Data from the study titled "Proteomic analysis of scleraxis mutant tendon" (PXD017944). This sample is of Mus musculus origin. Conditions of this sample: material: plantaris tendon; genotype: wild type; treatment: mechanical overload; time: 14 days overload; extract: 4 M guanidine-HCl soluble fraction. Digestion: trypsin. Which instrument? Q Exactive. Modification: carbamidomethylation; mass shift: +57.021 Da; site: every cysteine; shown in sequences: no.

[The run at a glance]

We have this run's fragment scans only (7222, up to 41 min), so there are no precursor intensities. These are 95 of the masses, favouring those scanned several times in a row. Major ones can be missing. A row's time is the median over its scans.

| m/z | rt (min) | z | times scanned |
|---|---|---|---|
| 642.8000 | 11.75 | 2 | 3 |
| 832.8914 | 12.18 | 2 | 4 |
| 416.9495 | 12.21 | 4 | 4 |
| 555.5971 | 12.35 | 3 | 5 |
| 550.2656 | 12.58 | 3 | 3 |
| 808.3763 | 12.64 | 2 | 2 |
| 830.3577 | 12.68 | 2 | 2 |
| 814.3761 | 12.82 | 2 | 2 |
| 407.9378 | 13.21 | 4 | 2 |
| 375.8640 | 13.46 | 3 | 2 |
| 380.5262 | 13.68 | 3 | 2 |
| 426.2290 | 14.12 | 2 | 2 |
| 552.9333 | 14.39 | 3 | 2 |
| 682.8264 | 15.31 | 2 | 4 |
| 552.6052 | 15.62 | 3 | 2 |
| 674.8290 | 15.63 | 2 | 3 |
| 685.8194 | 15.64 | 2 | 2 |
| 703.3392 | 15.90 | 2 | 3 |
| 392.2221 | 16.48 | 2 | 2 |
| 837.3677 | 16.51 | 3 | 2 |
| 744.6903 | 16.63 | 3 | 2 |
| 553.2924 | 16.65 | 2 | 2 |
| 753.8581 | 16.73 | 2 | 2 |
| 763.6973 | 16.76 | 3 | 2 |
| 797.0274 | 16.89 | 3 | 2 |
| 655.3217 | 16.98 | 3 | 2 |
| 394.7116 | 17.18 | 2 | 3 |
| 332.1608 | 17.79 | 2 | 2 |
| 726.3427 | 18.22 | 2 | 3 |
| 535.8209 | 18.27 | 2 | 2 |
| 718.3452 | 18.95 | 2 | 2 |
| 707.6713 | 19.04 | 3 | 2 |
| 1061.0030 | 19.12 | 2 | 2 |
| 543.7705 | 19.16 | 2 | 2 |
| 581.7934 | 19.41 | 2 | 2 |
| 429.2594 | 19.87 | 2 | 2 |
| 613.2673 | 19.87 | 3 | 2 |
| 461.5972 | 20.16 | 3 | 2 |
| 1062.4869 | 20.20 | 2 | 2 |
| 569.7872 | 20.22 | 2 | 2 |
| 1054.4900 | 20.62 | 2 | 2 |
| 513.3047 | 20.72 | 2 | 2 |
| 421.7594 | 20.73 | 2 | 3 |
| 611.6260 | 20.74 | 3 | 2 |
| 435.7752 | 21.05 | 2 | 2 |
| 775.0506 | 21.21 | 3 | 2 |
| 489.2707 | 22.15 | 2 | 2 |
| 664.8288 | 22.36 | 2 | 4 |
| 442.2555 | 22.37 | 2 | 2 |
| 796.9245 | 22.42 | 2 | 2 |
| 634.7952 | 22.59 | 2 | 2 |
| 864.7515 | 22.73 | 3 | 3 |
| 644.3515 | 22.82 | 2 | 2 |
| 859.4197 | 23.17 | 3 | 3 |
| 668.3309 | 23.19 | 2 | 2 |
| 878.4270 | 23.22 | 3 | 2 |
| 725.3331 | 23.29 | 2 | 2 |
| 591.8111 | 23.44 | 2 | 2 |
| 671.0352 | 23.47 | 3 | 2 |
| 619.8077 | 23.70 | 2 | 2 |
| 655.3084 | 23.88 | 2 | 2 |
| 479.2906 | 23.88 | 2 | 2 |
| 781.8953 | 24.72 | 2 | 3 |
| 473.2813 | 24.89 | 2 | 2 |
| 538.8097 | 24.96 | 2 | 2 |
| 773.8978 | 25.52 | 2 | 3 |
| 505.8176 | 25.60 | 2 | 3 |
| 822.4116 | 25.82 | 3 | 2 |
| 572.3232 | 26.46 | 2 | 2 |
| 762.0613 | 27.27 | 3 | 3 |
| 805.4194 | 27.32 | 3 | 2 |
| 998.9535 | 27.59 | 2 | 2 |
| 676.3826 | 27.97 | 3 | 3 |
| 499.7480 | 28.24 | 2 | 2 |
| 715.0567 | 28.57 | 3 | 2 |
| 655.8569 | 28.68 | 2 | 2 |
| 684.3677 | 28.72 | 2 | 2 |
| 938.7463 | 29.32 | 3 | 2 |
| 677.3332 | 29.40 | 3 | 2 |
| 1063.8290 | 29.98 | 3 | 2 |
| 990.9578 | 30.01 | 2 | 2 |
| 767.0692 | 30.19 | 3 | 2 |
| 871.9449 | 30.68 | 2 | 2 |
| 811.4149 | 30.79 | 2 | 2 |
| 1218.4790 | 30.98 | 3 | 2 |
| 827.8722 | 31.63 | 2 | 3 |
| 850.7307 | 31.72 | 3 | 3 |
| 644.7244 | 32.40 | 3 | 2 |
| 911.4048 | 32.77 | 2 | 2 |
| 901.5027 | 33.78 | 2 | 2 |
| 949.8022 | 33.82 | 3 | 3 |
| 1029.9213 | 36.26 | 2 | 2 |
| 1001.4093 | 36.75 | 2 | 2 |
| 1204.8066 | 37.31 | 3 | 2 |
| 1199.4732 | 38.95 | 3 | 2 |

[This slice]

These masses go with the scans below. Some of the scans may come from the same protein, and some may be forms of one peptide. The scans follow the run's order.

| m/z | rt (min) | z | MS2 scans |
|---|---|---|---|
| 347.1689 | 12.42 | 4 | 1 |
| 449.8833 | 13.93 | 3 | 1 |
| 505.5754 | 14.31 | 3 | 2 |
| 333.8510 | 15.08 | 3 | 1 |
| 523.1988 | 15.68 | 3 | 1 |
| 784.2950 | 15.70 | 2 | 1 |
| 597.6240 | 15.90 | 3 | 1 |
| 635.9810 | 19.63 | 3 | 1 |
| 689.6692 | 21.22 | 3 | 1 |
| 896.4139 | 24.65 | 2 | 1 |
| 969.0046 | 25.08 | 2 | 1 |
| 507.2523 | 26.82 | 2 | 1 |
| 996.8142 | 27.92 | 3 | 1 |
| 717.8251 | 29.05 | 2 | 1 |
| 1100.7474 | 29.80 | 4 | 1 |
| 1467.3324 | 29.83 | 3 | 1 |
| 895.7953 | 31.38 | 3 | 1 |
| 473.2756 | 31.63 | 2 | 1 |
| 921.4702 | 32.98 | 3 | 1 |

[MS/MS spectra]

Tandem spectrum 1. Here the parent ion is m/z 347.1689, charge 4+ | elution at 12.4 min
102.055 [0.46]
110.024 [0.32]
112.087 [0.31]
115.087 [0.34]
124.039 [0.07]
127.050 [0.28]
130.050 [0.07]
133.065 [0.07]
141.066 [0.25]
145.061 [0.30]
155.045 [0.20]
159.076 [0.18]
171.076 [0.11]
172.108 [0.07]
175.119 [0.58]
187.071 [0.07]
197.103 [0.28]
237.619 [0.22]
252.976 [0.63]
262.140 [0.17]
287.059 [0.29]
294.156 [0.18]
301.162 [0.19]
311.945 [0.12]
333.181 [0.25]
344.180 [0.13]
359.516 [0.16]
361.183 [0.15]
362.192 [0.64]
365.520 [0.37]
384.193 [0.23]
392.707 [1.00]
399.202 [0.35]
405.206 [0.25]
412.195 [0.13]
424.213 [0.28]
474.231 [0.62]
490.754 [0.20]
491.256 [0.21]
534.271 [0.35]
Matches:
* DGESGRPGRP[Oxidation]GER [90%]
Peak assignments:
- 102.06: E immonium
- 112.09: R-NH3 immonium
- 145.06: a2
- 155.05: b2-H2O
- 159.08: int. GE-CO
- 171.08: int. P[Oxidation]G
- 175.12: y1
- 187.07: int. GE
- 237.62: y4(2+)
- 262.14: y7(3+)
- 301.16: int. SGR
- 333.18: y9(3+)
- 344.18: y6(2+)
- 361.18: y3
- 362.19: y10(3+)
- 384.19: y7-NH3(2+)
- 392.71: y7(2+)
- 405.21: y11(3+)
- 424.21: y12(3+)
- 474.23: y4
- 490.75: y9-NH3(2+)
- 491.26: y9-NH3(2+)+i
- 534.27: y10-NH3(2+)

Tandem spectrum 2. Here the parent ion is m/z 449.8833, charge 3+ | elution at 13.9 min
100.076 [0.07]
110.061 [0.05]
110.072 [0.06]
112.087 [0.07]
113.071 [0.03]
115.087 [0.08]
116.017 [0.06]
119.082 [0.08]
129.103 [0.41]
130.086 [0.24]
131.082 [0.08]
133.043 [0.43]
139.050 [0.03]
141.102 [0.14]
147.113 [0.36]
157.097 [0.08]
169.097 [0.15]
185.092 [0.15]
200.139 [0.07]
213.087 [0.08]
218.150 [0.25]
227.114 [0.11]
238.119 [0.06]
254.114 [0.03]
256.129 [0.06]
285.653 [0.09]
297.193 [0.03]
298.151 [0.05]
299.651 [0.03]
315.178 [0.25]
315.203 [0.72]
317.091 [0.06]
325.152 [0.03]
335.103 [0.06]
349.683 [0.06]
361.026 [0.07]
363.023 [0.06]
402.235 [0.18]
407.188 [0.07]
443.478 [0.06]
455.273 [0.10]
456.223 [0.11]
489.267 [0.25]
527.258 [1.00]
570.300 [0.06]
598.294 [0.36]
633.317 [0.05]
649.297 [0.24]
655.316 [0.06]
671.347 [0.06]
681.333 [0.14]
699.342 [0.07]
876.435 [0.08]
Matches:
* ASRPDATCSSPAK [99%]
Peak assignments:
- 112.09: R-NH3 immonium
- 129.10: y1-H2O
- 130.09: y1-NH3
- 131.08: a2
- 133.04: C(cam) immonium
- 141.10: int. PA-CO
- 147.11: y1
- 157.10: int. SP-CO
- 169.10: int. PA
- 185.09: int. SP
- 200.14: y2-H2O
- 213.09: int. PD
- 218.15: y2
- 238.12: int. SPA-H2O
- 256.13: int. SPA
- 297.19: y3-H2O
- 298.15: b3-NH3
- 299.65: b6(2+)
- 315.18: b3
- 315.20: y3
- 317.09: int. CSS-H2O
- 325.15: y6(2+)
- 335.10: int. CSS
- 402.24: y4
- 456.22: int. SRPD
- 489.27: y5
- 527.26: b5
- 570.30: a6
- 598.29: b6
- 649.30: y6
- 671.35: a7
- 681.33: b7-H2O
- 699.34: b7

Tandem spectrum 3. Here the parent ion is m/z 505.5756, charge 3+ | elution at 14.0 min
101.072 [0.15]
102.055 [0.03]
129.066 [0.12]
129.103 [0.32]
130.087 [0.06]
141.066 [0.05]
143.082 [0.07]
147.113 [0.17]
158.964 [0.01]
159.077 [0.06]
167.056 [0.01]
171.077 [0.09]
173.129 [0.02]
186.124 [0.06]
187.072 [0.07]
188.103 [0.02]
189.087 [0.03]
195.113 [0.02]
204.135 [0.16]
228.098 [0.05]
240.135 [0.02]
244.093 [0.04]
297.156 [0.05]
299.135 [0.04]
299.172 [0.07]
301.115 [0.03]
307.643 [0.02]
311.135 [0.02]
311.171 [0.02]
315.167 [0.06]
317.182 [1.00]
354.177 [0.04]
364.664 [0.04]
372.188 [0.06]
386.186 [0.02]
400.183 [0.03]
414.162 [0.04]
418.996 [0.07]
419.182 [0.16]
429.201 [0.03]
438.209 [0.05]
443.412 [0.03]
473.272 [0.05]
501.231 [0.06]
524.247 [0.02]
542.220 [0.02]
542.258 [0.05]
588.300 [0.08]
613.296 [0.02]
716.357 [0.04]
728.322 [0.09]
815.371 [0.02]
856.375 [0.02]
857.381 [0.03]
Matches:
* GEKGEP[Oxidation]GGAGADGVP[Oxidation]GK [90%]
Peak assignments:
- 101.07: int. GA-CO
- 102.06: E immonium
- 129.07: int. GA
- 129.10: y1-H2O
- 130.09: y1-NH3
- 143.08: int. P[Oxidation]G-CO
- 147.11: y1
- 159.08: a2
- 171.08: int. P[Oxidation]G
- 186.12: y2-H2O
- 187.07: b2
- 204.14: y2
- 228.10: int. P[Oxidation]GG
- 244.09: int. GAD
- 297.16: b3-H2O
- 299.14: int. P[Oxidation]GGA
- 299.17: y3-H2O
- 301.12: int. GADG
- 307.64: b6(2+)
- 315.17: b3
- 317.18: y3
- 354.18: b4-H2O
- 364.66: b8(2+)
- 372.19: b4
- 400.18: b9(2+)
- 473.27: y5
- 501.23: b5
- 588.30: y6
- 716.36: y8
- 728.32: b8
- 856.38: b10
- 857.38: b10+i

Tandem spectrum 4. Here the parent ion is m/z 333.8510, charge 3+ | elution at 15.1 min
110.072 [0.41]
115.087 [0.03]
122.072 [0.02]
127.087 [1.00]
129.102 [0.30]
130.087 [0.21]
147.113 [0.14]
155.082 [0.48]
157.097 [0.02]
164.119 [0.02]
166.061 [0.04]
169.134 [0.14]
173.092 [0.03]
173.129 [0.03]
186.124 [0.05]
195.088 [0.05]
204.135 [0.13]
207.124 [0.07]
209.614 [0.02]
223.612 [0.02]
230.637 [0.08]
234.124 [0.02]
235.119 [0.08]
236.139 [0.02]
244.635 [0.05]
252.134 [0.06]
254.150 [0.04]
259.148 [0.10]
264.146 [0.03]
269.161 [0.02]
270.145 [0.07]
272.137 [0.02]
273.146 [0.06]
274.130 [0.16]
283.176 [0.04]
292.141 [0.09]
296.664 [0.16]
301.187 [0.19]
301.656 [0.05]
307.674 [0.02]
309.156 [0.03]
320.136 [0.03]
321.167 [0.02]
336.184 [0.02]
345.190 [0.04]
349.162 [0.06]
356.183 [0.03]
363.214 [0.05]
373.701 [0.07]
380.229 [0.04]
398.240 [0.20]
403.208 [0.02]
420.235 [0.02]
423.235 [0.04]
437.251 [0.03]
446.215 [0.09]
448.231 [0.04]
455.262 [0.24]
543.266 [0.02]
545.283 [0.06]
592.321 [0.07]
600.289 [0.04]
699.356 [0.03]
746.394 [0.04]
Matches:
* GPVGPHGPPGK [99%]
Peak assignments:
- 110.07: H immonium
- 127.09: a2
- 129.10: y1-H2O
- 130.09: y1-NH3
- 147.11: y1
- 155.08: b2
- 157.10: int. VG
- 186.12: y2-H2O
- 195.09: int. HG
- 204.14: y2
- 207.12: int. PH-CO
- 235.12: int. PH
- 236.14: b3-H2O
- 252.13: int. GPP
- 254.15: b3
- 273.15: b6(2+)
- 283.18: y3-H2O
- 292.14: int. GPH
- 296.66: y6(2+)
- 301.19: y3
- 301.66: b7(2+)
- 309.16: int. GPPG
- 345.19: y7(2+)
- 349.16: int. GPHG
- 373.70: y8(2+)
- 380.23: y4-H2O
- 398.24: y4
- 423.24: y9(2+)
- 455.26: y5
- 543.27: int. PHGPPG
- 545.28: b6
- 592.32: y6
- 699.36: b8
- 746.39: y8

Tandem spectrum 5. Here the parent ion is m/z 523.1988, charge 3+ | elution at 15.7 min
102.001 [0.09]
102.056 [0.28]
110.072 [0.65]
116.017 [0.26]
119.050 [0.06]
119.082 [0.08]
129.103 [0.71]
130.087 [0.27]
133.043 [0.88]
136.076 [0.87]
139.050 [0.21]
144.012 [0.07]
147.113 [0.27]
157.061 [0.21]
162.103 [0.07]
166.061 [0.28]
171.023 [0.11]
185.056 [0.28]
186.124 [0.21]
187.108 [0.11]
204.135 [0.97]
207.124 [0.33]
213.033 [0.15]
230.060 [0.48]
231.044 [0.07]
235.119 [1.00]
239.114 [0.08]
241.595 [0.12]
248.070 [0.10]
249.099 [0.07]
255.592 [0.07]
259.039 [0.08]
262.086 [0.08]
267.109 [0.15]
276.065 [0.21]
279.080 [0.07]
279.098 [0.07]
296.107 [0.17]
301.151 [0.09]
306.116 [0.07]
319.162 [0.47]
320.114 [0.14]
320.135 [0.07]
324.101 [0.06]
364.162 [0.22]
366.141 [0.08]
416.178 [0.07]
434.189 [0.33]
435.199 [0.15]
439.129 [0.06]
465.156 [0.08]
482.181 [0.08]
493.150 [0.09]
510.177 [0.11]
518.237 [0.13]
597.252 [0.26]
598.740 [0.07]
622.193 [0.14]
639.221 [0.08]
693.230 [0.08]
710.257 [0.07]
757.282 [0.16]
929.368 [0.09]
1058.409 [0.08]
Matches:
* CDPHEATCYDDGK [99%]
Peak assignments:
- 102.06: E immonium
- 110.07: H immonium
- 129.10: y1-H2O
- 130.09: y1-NH3
- 133.04: a1
- 136.08: Y immonium
- 147.11: y1
- 186.12: y2-H2O
- 187.11: y2-NH3
- 204.14: y2
- 207.12: int. PH-CO
- 235.12: int. PH
- 239.11: int. HE-CO
- 248.07: a2
- 249.10: int. HE-H2O
- 255.59: b4(2+)
- 262.09: int. TC
- 267.11: int. HE
- 276.07: b2
- 279.10: int. YD
- 296.11: int. CY-CO
- 301.15: y3-H2O
- 319.16: y3
- 320.11: b5(2+)
- 324.10: int. CY
- 364.16: int. PHE
- 416.18: y4-H2O
- 434.19: y4
- 435.20: int. PHEA
- 439.13: int. CYD
- 482.18: a4
- 510.18: b4
- 597.25: y5
- 639.22: b5
- 710.26: b6
- 757.28: y6
- 929.37: y8
- 1058.41: y9

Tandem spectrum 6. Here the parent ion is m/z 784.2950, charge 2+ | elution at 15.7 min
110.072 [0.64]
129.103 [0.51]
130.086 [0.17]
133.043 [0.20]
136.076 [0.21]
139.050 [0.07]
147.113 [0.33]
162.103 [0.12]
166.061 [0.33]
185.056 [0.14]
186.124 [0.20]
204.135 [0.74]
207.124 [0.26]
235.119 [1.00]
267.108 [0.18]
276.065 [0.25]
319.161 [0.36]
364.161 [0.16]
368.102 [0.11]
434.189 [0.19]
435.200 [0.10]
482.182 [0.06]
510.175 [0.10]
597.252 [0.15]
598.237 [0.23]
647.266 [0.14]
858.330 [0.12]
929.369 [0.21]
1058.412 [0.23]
The same neutral mass as scan 5, at another charge and at about the same time. Shared peaks include that scan's b4, y1, y2, y3, y4, y5, y8 and y9.
Matches:
* CDPHEATCYDDGK [99%]
Peak assignments:
- 110.07: H immonium
- 129.10: y1-H2O
- 130.09: y1-NH3
- 133.04: a1
- 136.08: Y immonium
- 147.11: y1
- 186.12: y2-H2O
- 204.14: y2
- 207.12: int. PH-CO
- 235.12: int. PH
- 267.11: int. HE
- 276.07: b2
- 319.16: y3
- 364.16: int. PHE
- 434.19: y4
- 435.20: int. PHEA
- 482.18: a4
- 510.18: b4
- 597.25: y5
- 598.24: y10(2+)
- 858.33: y7
- 929.37: y8
- 1058.41: y9

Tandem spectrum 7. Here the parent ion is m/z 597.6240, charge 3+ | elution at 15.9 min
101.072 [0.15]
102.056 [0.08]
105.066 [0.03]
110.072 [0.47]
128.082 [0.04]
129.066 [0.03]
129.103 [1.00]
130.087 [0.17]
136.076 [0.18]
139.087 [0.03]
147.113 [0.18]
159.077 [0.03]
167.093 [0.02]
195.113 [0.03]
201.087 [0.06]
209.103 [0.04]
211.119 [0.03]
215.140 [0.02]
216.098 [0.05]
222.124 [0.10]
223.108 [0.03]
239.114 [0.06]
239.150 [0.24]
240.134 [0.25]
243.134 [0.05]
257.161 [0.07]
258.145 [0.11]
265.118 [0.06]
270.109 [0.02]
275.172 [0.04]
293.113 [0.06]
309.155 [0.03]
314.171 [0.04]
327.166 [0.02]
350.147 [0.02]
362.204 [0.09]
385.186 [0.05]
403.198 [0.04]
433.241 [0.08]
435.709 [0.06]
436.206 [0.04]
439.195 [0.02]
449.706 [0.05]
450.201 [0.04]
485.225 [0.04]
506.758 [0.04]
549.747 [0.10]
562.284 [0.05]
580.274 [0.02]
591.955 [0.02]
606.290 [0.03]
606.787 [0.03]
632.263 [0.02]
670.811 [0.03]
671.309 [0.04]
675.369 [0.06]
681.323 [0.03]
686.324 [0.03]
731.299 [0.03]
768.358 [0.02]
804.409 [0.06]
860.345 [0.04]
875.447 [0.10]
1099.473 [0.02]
Matches:
* QKYEETHAELEASQK [99%]
Peak assignments:
- 101.07: a1
- 102.06: E immonium
- 110.07: H immonium
- 129.10: y1-H2O
- 130.09: y1-NH3
- 136.08: Y immonium
- 147.11: y1
- 159.08: int. AS
- 201.09: int. AE
- 209.10: int. HA
- 211.12: int. TH-CO
- 215.14: int. EL-CO
- 216.10: int. SQ
- 239.11: int. TH
- 239.15: b2-H2O
- 240.13: b2-NH3
- 243.13: int. EL
- 257.16: b2
- 258.15: y2-NH3
- 265.12: int. YE-CO
- 275.17: y2
- 293.11: int. YE
- 314.17: int. AEL
- 362.20: y3
- 403.20: b3-NH3
- 433.24: y4
- 439.20: int. ETHA
- 449.71: b7-H2O(2+)
- 450.20: b7-NH3(2+)
- 485.23: b8-H2O(2+)
- 506.76: y9(2+)
- 549.75: b9-H2O(2+)
- 562.28: y5
- 606.29: b10-H2O(2+)
- 606.79: b10-H2O(2+)+i
- 670.81: b11-H2O(2+)
- 671.31: b11-NH3(2+)
- 675.37: y6
- 686.32: y12(2+)
- 804.41: y7
- 875.45: y8
- 1099.47: b9-NH3

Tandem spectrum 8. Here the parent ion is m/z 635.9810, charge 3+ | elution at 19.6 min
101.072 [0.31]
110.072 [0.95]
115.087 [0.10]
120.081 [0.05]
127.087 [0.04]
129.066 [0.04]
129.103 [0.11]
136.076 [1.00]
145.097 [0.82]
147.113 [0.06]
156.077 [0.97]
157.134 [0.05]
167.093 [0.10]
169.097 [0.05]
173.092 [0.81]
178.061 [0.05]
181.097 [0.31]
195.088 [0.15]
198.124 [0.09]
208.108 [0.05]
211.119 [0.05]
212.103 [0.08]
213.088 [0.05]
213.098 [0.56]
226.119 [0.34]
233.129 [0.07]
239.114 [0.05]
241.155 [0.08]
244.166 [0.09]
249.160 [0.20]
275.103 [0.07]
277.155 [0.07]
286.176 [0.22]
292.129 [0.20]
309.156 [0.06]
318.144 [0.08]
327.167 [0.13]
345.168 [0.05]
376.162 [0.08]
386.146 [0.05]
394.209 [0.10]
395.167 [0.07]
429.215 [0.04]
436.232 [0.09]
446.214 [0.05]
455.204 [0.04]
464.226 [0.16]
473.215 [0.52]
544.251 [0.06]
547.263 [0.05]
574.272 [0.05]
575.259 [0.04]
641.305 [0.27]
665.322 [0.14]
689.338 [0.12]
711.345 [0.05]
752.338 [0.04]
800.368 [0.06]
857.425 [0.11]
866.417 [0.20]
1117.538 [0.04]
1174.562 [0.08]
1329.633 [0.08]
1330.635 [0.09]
Matches:
* TAIYQPQTHPQPAPYGH [99%]
Peak assignments:
- 101.07: Q immonium
- 110.07: H immonium
- 136.08: Y immonium
- 145.10: a2
- 156.08: y1
- 169.10: int. PA
- 173.09: b2
- 195.09: y2-H2O
- 198.12: int. QP-CO
- 211.12: int. TH-CO
- 213.10: y2
- 226.12: int. QP
- 239.11: int. TH
- 249.16: int. IY-CO
- 277.16: int. IY
- 286.18: b3
- 292.13: int. YQ
- 309.16: int. PQT-H2O
- 318.14: int. PYG
- 327.17: int. PQT
- 376.16: y3
- 394.21: int. PQPA
- 429.22: int. PAPY
- 455.20: y4-H2O
- 464.23: int. PQTH
- 473.22: y4
- 544.25: y5
- 641.31: y6
- 665.32: y12(2+)
- 689.34: int. PQTHPQ
- 752.34: y7-NH3
- 866.42: y8
- 1329.63: y12
- 1330.64: y12+i

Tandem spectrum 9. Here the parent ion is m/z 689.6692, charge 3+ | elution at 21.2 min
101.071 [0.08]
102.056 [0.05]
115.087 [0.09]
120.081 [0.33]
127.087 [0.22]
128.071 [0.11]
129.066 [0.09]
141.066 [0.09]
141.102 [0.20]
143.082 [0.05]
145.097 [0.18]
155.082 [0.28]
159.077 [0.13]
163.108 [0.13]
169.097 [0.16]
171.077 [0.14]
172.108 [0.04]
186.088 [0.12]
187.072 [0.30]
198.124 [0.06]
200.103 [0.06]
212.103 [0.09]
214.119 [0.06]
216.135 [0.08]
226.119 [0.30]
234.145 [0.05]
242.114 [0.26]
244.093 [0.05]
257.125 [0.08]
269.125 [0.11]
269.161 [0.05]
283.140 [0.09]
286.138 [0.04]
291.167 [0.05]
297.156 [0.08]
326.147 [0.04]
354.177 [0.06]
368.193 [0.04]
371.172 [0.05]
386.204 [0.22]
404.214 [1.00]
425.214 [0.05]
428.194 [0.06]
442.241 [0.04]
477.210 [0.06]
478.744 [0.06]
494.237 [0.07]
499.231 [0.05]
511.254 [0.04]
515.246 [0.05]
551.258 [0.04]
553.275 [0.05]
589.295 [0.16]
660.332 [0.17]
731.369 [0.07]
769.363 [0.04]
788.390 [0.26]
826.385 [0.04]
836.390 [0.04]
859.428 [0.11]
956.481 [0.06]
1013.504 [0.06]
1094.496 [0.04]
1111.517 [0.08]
Matches: not identified

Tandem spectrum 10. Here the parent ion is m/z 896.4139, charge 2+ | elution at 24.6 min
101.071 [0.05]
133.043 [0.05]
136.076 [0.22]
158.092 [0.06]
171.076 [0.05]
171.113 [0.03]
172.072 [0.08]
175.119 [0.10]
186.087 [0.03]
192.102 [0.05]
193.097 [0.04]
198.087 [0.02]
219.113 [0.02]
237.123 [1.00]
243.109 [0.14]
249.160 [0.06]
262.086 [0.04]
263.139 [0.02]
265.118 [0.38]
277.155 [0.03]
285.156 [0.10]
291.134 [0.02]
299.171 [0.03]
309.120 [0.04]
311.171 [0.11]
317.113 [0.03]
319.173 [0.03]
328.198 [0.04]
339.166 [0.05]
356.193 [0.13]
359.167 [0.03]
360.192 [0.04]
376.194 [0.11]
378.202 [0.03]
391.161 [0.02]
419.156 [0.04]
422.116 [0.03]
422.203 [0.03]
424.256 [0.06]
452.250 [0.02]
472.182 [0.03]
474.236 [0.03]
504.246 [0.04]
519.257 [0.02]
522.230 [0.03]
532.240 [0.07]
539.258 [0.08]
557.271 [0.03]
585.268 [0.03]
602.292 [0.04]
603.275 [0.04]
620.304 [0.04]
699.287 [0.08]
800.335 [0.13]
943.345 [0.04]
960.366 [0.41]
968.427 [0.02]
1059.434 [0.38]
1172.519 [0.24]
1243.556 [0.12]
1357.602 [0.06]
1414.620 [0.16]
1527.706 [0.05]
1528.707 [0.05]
Matches:
* TYLGNALVCTCYGGSR [99%]
Peak assignments:
- 133.04: C(cam) immonium
- 136.08: Y immonium
- 158.09: y1-NH3
- 171.11: int. LG
- 172.07: int. GN
- 175.12: y1
- 186.09: int. NA
- 237.12: a2
- 243.11: int. GNA
- 249.16: int. YL-CO
- 262.09: int. CT
- 265.12: b2
- 277.16: int. YL
- 285.16: int. LGN
- 299.17: int. NAL
- 319.17: y3
- 356.19: int. LGNA
- 359.17: y4-NH3
- 360.19: b3-H2O
- 376.19: y4
- 378.20: b3
- 422.12: int. CTC
- 474.24: int. LVCT
- 522.23: y5-NH3
- 532.24: b5-NH3
- 539.26: y5
- 602.29: b6-H2O
- 603.28: b6-NH3
- 620.30: b6
- 699.29: y6
- 800.34: y7
- 943.35: y8-NH3
- 960.37: y8
- 1059.43: y9
- 1172.52: y10
- 1243.56: y11
- 1357.60: y12
- 1414.62: y13
- 1527.71: y14
- 1528.71: y14+i

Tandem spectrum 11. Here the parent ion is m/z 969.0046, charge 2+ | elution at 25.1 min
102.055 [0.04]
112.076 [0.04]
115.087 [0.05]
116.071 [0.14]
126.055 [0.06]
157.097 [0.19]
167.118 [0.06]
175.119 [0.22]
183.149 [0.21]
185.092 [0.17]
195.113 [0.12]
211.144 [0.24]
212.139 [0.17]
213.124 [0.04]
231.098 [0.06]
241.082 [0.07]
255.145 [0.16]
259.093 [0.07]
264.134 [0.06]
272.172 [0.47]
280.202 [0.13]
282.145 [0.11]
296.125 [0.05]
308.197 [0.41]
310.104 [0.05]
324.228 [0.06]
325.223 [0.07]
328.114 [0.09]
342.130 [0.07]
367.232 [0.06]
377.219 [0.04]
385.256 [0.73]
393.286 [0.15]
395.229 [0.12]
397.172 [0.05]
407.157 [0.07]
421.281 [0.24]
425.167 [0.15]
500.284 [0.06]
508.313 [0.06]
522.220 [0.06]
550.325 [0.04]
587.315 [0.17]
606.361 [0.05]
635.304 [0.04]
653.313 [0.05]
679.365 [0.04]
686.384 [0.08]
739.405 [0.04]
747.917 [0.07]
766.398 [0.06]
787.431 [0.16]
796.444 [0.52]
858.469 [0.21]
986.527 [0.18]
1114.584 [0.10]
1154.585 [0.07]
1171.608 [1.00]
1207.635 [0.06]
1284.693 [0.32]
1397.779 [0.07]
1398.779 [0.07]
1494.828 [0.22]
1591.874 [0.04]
Matches:
* EESPPLIGQQATVSDIPR [99%]
Peak assignments:
- 102.06: a1
- 157.10: int. SP-CO
- 167.12: int. PP-CO
- 175.12: y1
- 183.15: int. PL-CO
- 185.09: int. SP
- 195.11: int. PP
- 211.14: int. PL
- 231.10: a2
- 241.08: b2-H2O
- 255.15: y2-NH3
- 259.09: b2
- 264.13: int. SPP-H2O
- 272.17: y2
- 282.15: int. SPP
- 308.20: int. PPL
- 324.23: int. PLI
- 328.11: b3-H2O
- 385.26: y3
- 395.23: int. SPPL
- 421.28: int. PPLI
- 425.17: b4-H2O
- 500.28: y4
- 522.22: b5-H2O
- 587.32: y5
- 606.36: int. PPLIGQ
- 635.30: b6-H2O
- 653.31: b6
- 686.38: y6
- 739.41: y14-NH3(2+)
- 747.92: y14(2+)
- 766.40: b7
- 787.43: y7
- 796.44: y15(2+)
- 858.47: y8
- 986.53: y9
- 1114.58: y10
- 1154.59: y11-NH3
- 1171.61: y11
- 1284.69: y12
- 1397.78: y13
- 1398.78: y13+i
- 1494.83: y14
- 1591.87: y15

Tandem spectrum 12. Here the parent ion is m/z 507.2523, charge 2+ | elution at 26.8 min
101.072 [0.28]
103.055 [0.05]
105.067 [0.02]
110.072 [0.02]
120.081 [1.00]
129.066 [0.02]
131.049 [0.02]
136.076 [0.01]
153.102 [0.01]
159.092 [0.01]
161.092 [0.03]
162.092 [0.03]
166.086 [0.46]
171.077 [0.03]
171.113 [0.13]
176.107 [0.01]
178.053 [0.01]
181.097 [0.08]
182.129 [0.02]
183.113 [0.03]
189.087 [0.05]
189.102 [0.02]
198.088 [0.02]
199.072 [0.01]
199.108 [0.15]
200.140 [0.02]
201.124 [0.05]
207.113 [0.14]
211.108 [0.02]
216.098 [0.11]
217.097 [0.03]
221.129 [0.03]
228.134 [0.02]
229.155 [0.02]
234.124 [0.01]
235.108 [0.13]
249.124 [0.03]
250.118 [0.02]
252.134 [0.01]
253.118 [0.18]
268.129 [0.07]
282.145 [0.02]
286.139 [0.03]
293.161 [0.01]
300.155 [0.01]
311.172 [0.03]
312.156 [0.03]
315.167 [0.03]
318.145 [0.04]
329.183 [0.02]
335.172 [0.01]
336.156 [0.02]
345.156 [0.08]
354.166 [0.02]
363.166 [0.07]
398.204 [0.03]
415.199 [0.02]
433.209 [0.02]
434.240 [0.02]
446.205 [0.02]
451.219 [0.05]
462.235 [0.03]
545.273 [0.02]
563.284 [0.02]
Matches:
* FSQVTPTSF [99%]
Peak assignments:
- 101.07: Q immonium
- 120.08: F immonium
- 161.09: int. TS-CO
- 166.09: y1
- 171.08: int. TS-H2O
- 171.11: int. TP-CO
- 181.10: int. TP-H2O
- 183.11: int. VT-H2O
- 189.09: int. TS
- 198.09: int. SQ-H2O
- 199.11: int. TP
- 200.14: int. QV-CO
- 201.12: int. VT
- 207.11: a2
- 216.10: int. SQ
- 217.10: b2-H2O
- 228.13: int. QV
- 235.11: b2
- 253.12: y2
- 268.13: int. PTS-H2O
- 282.15: int. TPT-H2O
- 286.14: int. PTS
- 300.16: int. TPT
- 311.17: int. QVT-H2O
- 315.17: int. SQV
- 329.18: int. QVT
- 335.17: a3
- 336.16: y3-H2O
- 345.16: b3-H2O
- 354.17: y3
- 363.17: b3
- 433.21: y4-H2O
- 434.24: a4
- 451.22: y4
- 462.24: b4
- 545.27: b5-H2O
- 563.28: b5

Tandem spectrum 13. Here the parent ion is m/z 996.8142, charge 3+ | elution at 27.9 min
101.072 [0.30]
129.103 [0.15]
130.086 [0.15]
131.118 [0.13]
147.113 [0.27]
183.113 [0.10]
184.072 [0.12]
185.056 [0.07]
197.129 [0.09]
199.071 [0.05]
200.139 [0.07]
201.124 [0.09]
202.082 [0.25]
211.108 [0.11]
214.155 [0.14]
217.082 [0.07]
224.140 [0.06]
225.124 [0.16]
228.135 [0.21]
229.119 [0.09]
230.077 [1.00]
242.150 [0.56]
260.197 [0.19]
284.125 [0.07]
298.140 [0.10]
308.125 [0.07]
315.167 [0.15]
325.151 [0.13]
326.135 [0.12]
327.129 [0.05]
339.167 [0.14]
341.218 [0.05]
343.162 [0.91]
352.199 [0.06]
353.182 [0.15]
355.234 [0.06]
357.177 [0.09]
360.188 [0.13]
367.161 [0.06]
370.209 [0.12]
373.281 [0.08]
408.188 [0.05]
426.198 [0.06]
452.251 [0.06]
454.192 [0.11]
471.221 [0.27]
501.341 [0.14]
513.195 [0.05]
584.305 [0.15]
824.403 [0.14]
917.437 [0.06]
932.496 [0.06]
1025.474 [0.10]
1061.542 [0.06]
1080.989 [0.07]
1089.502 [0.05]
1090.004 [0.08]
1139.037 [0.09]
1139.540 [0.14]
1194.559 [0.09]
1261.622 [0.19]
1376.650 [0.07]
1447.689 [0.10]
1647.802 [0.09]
Matches:
* NDLQLQVQSEADSLADAEERCDQLIK [99%]
Peak assignments:
- 101.07: Q immonium
- 129.10: y1-H2O
- 130.09: y1-NH3
- 147.11: y1
- 183.11: int. SL-H2O
- 199.07: int. SE-H2O
- 200.14: int. QV-CO
- 201.12: int. SL
- 202.08: a2
- 214.16: int. LQ-CO
- 217.08: int. SE
- 228.14: int. QV
- 229.12: int. DL
- 230.08: b2
- 242.15: int. LQ
- 260.20: y2
- 315.17: a3
- 325.15: b3-H2O
- 326.14: b3-NH3
- 341.22: int. LQV
- 343.16: b3
- 355.23: int. LQL
- 357.18: int. DLQ
- 370.21: int. QLQ
- 373.28: y3
- 454.19: b4-NH3
- 471.22: b4
- 501.34: y4
- 584.31: b5
- 824.40: y14(2+)
- 917.44: y16(2+)
- 932.50: y7
- 1025.47: y18(2+)
- 1061.54: y8
- 1080.99: y19-NH3(2+)
- 1089.50: y19(2+)
- 1090.00: y19(2+)+i
- 1139.04: y20(2+)
- 1139.54: y20(2+)+i
- 1194.56: y21-NH3(2+)
- 1261.62: y10
- 1376.65: y11
- 1447.69: y12
- 1647.80: y14

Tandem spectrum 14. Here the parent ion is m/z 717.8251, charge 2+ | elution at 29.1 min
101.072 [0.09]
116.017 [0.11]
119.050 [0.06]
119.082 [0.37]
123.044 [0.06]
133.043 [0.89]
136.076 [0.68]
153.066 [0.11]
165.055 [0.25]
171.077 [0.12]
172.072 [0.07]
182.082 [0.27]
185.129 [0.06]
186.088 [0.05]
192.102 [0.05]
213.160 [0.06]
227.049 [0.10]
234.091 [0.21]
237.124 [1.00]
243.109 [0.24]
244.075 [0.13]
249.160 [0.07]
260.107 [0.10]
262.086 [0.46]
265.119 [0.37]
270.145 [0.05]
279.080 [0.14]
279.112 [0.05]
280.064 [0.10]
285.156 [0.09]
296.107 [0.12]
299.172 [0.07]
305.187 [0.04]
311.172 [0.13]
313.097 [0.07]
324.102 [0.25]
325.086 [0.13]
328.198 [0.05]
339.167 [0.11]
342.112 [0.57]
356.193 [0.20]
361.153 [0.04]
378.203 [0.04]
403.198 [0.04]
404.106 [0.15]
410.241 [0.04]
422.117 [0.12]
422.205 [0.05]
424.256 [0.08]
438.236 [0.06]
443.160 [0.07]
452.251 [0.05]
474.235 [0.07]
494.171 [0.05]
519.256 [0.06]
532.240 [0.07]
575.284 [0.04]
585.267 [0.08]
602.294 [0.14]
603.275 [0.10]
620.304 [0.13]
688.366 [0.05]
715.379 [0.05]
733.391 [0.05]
Against scan 10, the neutral mass is about 357.18 Da lighter. Recurring here: that scan's b2, b3 and b6. Moved by the same mass: that scan's y5 to 182.08 (y1 here), y6 to 342.11 (y2 here), y7 to 443.16 (y3 here).
Matches:
* TYLGNALVCTCY [99%]
Peak assignments:
- 133.04: C(cam) immonium
- 136.08: Y immonium
- 182.08: y1
- 237.12: a2
- 243.11: int. GNA
- 265.12: b2
- 285.16: int. LGN
- 299.17: int. NAL
- 324.10: y2-H2O
- 342.11: y2
- 356.19: int. LGNA
- 361.15: int. VCT
- 378.20: b3
- 404.11: int. CTC-H2O
- 422.12: int. CTC
- 443.16: y3
- 474.24: int. LVCT
- 532.24: b5-NH3
- 602.29: b6-H2O
- 603.28: b6-NH3
- 620.30: b6
- 715.38: b7-H2O
- 733.39: b7

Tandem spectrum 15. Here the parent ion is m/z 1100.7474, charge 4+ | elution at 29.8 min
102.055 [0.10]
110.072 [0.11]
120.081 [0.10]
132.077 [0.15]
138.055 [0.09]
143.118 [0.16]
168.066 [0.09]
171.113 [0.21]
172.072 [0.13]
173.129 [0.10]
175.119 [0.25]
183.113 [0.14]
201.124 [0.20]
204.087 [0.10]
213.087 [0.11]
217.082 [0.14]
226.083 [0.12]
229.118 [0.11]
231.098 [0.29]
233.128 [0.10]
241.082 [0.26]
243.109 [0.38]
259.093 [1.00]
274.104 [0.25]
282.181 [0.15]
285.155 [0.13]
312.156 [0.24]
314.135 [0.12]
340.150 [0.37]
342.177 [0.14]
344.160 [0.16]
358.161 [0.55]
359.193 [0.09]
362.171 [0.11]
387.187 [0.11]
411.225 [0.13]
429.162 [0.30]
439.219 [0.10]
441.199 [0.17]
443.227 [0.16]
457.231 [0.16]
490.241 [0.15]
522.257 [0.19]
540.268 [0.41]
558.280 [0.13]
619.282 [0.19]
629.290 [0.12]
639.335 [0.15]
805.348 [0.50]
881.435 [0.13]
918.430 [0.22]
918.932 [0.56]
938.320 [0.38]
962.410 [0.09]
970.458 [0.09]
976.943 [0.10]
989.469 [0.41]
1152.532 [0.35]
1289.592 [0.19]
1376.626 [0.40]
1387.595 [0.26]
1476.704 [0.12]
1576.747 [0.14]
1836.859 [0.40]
Matches:
* EEVVTVGNAVSEGLNQPTDDSCFDPYTVSHYAIGEEWER [90%]
Peak assignments:
- 102.06: a1
- 110.07: H immonium
- 120.08: F immonium
- 143.12: int. AV-CO
- 171.11: int. AV
- 172.07: int. GN
- 173.13: int. VT-CO
- 175.12: y1
- 183.11: int. VT-H2O
- 201.12: int. VT
- 213.09: int. DP
- 217.08: int. SE
- 229.12: int. EV
- 231.10: a2
- 241.08: b2-H2O
- 243.11: int. NQ
- 259.09: b2
- 274.10: int. SEG
- 285.16: int. NAV
- 314.14: int. PTD
- 340.15: b3-H2O
- 342.18: int. VGNA
- 344.16: int. PYT-H2O
- 358.16: b3
- 362.17: int. PYT
- 387.19: int. AVSE
- 429.16: int. PTDD
- 439.22: b4-H2O
- 457.23: b4
- 490.24: y3
- 540.27: b5-H2O
- 558.28: b5
- 619.28: y4
- 639.34: b6-H2O
- 805.35: y6
- 881.44: b9-H2O
- 918.43: y7
- 918.93: y15(2+)
- 989.47: y8
- 1152.53: y9
- 1289.59: y10
- 1376.63: y11
- 1387.60: y23(2+)
- 1576.75: y13
- 1836.86: y15

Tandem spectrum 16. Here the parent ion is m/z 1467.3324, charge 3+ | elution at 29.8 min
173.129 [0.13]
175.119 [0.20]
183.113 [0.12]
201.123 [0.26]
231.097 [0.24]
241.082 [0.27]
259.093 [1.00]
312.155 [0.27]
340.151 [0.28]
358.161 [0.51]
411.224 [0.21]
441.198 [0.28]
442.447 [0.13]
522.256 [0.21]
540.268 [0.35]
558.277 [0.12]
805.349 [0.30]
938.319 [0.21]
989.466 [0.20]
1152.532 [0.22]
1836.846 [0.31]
The same neutral mass as scan 15, in a different charge state and at about the same time. Recurring here: that scan's b2, b3, b5, y1, y6, y8, y9 and y15.
Matches:
* EEVVTVGNAVSEGLNQPTDDSCFDPYTVSHYAIGEEWER [60%]
Peak assignments:
- 173.13: int. VT-CO
- 175.12: y1
- 183.11: int. VT-H2O
- 201.12: int. VT
- 231.10: a2
- 241.08: b2-H2O
- 259.09: b2
- 340.15: b3-H2O
- 358.16: b3
- 540.27: b5-H2O
- 558.28: b5
- 805.35: y6
- 989.47: y8
- 1152.53: y9
- 1836.85: y15

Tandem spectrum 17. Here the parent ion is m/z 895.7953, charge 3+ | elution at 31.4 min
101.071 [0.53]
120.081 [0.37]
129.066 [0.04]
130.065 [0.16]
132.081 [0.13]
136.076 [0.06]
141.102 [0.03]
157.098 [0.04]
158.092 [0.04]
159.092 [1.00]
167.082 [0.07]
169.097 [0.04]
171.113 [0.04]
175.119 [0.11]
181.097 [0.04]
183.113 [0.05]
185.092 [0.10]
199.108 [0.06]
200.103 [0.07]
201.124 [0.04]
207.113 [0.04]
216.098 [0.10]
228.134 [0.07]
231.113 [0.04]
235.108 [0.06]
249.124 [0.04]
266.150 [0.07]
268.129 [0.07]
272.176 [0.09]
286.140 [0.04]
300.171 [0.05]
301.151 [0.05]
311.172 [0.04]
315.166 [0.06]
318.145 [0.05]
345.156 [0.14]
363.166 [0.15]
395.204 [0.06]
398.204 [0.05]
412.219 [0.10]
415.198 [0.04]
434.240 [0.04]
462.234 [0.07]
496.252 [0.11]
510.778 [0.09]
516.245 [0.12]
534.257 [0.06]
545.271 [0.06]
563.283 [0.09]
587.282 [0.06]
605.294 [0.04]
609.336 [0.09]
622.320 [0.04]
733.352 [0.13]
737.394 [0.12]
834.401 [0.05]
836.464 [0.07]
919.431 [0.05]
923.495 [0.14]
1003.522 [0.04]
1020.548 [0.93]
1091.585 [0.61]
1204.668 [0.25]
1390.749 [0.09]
Compared with scan 12, the neutral mass is about 1671.87 Da heavier. The peaks in common include scan 12's b2, b3, b4 and b5.
Matches:
* FSQVTPTSFTAQWIAPSVQLTGYR [99%]
Peak assignments:
- 101.07: Q immonium
- 120.08: F immonium
- 136.08: Y immonium
- 141.10: int. AP-CO
- 157.10: int. PS-CO
- 158.09: y1-NH3
- 159.09: W immonium
- 167.08: int. PS-H2O
- 169.10: int. AP
- 171.11: int. TP-CO
- 175.12: y1
- 181.10: int. TP-H2O
- 183.11: int. VT-H2O
- 185.09: int. PS
- 199.11: int. TP
- 200.10: int. AQ
- 201.12: int. VT
- 207.11: a2
- 216.10: int. SQ
- 228.13: int. QV
- 231.11: int. FT-H2O
- 235.11: b2
- 249.12: int. FT
- 268.13: int. PTS-H2O
- 272.18: int. WI-CO
- 286.14: int. PTS
- 300.17: int. WI
- 301.15: int. TAQ
- 315.17: int. SQV
- 345.16: b3-H2O
- 363.17: b3
- 395.20: y3
- 412.22: int. PSVQ
- 434.24: a4
- 462.23: b4
- 496.25: y4
- 510.78: y9(2+)
- 534.26: int. PTSFT
- 545.27: b5-H2O
- 563.28: b5
- 605.29: int. PTSFTA
- 609.34: y5
- 737.39: y6
- 836.46: y7
- 923.50: y8
- 1003.52: y9-NH3
- 1020.55: y9
- 1091.59: y10
- 1204.67: y11
- 1390.75: y12

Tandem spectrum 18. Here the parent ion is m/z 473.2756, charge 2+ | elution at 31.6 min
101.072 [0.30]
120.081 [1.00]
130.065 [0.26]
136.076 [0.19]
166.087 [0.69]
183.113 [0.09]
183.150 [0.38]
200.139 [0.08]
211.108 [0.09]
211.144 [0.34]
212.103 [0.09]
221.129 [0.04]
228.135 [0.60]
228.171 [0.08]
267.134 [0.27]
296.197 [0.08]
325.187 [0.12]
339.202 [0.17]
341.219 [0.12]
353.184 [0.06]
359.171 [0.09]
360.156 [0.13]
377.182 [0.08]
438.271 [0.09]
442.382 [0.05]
Matches:
* INLPIQTF [99%]
Peak assignments:
- 101.07: Q immonium
- 120.08: F immonium
- 166.09: y1
- 183.15: int. LP-CO
- 200.14: a2
- 211.11: b2-NH3
- 211.14: int. LP
- 228.14: b2
- 267.13: y2
- 325.19: int. NLP
- 339.20: int. PIQ
- 341.22: b3
- 377.18: y3-H2O
- 438.27: b4

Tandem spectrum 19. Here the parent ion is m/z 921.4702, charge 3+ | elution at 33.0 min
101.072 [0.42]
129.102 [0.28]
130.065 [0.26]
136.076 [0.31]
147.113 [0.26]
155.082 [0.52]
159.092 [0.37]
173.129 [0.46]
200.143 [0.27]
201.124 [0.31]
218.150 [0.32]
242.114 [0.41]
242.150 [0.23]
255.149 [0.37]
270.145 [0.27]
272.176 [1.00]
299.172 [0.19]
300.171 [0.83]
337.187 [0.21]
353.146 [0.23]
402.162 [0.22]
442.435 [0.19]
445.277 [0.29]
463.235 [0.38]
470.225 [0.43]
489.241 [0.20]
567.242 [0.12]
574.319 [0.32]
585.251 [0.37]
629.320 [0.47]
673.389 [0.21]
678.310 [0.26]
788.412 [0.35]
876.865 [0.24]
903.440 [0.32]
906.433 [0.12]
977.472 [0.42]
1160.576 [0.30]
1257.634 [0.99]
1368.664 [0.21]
Matches:
* WLYLSENALSSLQPGSLDDVENLAK [99%]
Peak assignments:
- 101.07: Q immonium
- 129.10: y1-H2O
- 136.08: Y immonium
- 147.11: y1
- 155.08: int. PG
- 159.09: W immonium
- 201.12: y2-NH3
- 218.15: y2
- 242.11: int. PGS
- 242.15: int. LQ
- 272.18: a2
- 299.17: int. NAL
- 300.17: b2
- 402.16: int. SENA
- 445.28: y4
- 463.24: b3
- 470.23: int. PGSLD
- 574.32: y5
- 585.25: int. PGSLDD
- 629.32: y12(2+)
- 673.39: y6
- 788.41: y7
- 903.44: y8
- 906.43: b7
- 977.47: b8
- 1160.58: y11
- 1257.63: y12
- 1368.66: y13-NH3

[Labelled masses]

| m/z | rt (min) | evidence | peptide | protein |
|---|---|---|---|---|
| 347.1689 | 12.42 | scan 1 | DGESGRPGRP[Oxidation]GER | Col3a1 |
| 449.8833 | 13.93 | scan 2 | ASRPDATCSSPAK | Chad |
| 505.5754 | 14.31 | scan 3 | GEKGEP[Oxidation]GGAGADGVP[Oxidation]GK | Col3a1 |
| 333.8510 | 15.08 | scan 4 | GPVGPHGPPGK | Col3a1 |
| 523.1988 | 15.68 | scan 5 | CDPHEATCYDDGK | Fn1 |
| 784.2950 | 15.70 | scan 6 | CDPHEATCYDDGK | Fn1 |
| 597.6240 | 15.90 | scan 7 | QKYEETHAELEASQK | Myh1 (or a close relative) |
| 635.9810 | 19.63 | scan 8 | TAIYQPQTHPQPAPYGH | Fn1 |
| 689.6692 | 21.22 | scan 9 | not assigned | - |
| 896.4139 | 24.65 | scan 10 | TYLGNALVCTCYGGSR | Fn1 |
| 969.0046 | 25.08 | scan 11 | EESPPLIGQQATVSDIPR | Fn1 |
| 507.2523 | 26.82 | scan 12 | FSQVTPTSF | Fn1 |
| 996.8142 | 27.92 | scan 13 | NDLQLQVQSEADSLADAEERCDQLIK | Myh1 |
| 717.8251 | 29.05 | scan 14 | TYLGNALVCTCY | Fn1 |
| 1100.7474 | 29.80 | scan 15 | EEVVTVGNAVSEGLNQPTDDSCFDPYTVSHYAIGEEWER | Fn1 |
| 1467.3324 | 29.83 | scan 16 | EEVVTVGNAVSEGLNQPTDDSCFDPYTVSHYAIGEEWER (uncertain) | Fn1, if the peptide is right |
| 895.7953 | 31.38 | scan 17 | FSQVTPTSFTAQWIAPSVQLTGYR | Fn1 |
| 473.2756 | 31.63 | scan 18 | INLPIQTF | Des |
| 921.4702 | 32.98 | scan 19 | WLYLSENALSSLQPGSLDDVENLAK | Chad |

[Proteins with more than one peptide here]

- Scans 1, 3 and 4: 3 peptides of Collagen alpha-1(III) chain (Col3a1, P08121). These scans cover residues 229-241, 740-756 and 1139-1149 of its 1464 residues.
- Scans 2 and 19: 2 peptides of Chondroadherin (Chad, O55226). These scans cover residues 174-198 and 318-330 of its 358 residues.
- Scans 5, 6, 8, 10, 11, 12, 14, 15 and 17: 8 peptides of Fibronectin (Fn1, P11276). These scans cover residues 69-84, 291-307, 1525-1542, 1820-1843, 2275-2313 and 2378-2390 of its 2477 residues. Scan 16 may belong here too.
- Scans 7 and 13: 2 peptides of Myosin-1 (Myh1, Q5SX40). These scans cover residues 892-917 and 1465-1479 of its 1942 residues. 1 of the peptides could also come from a close relative.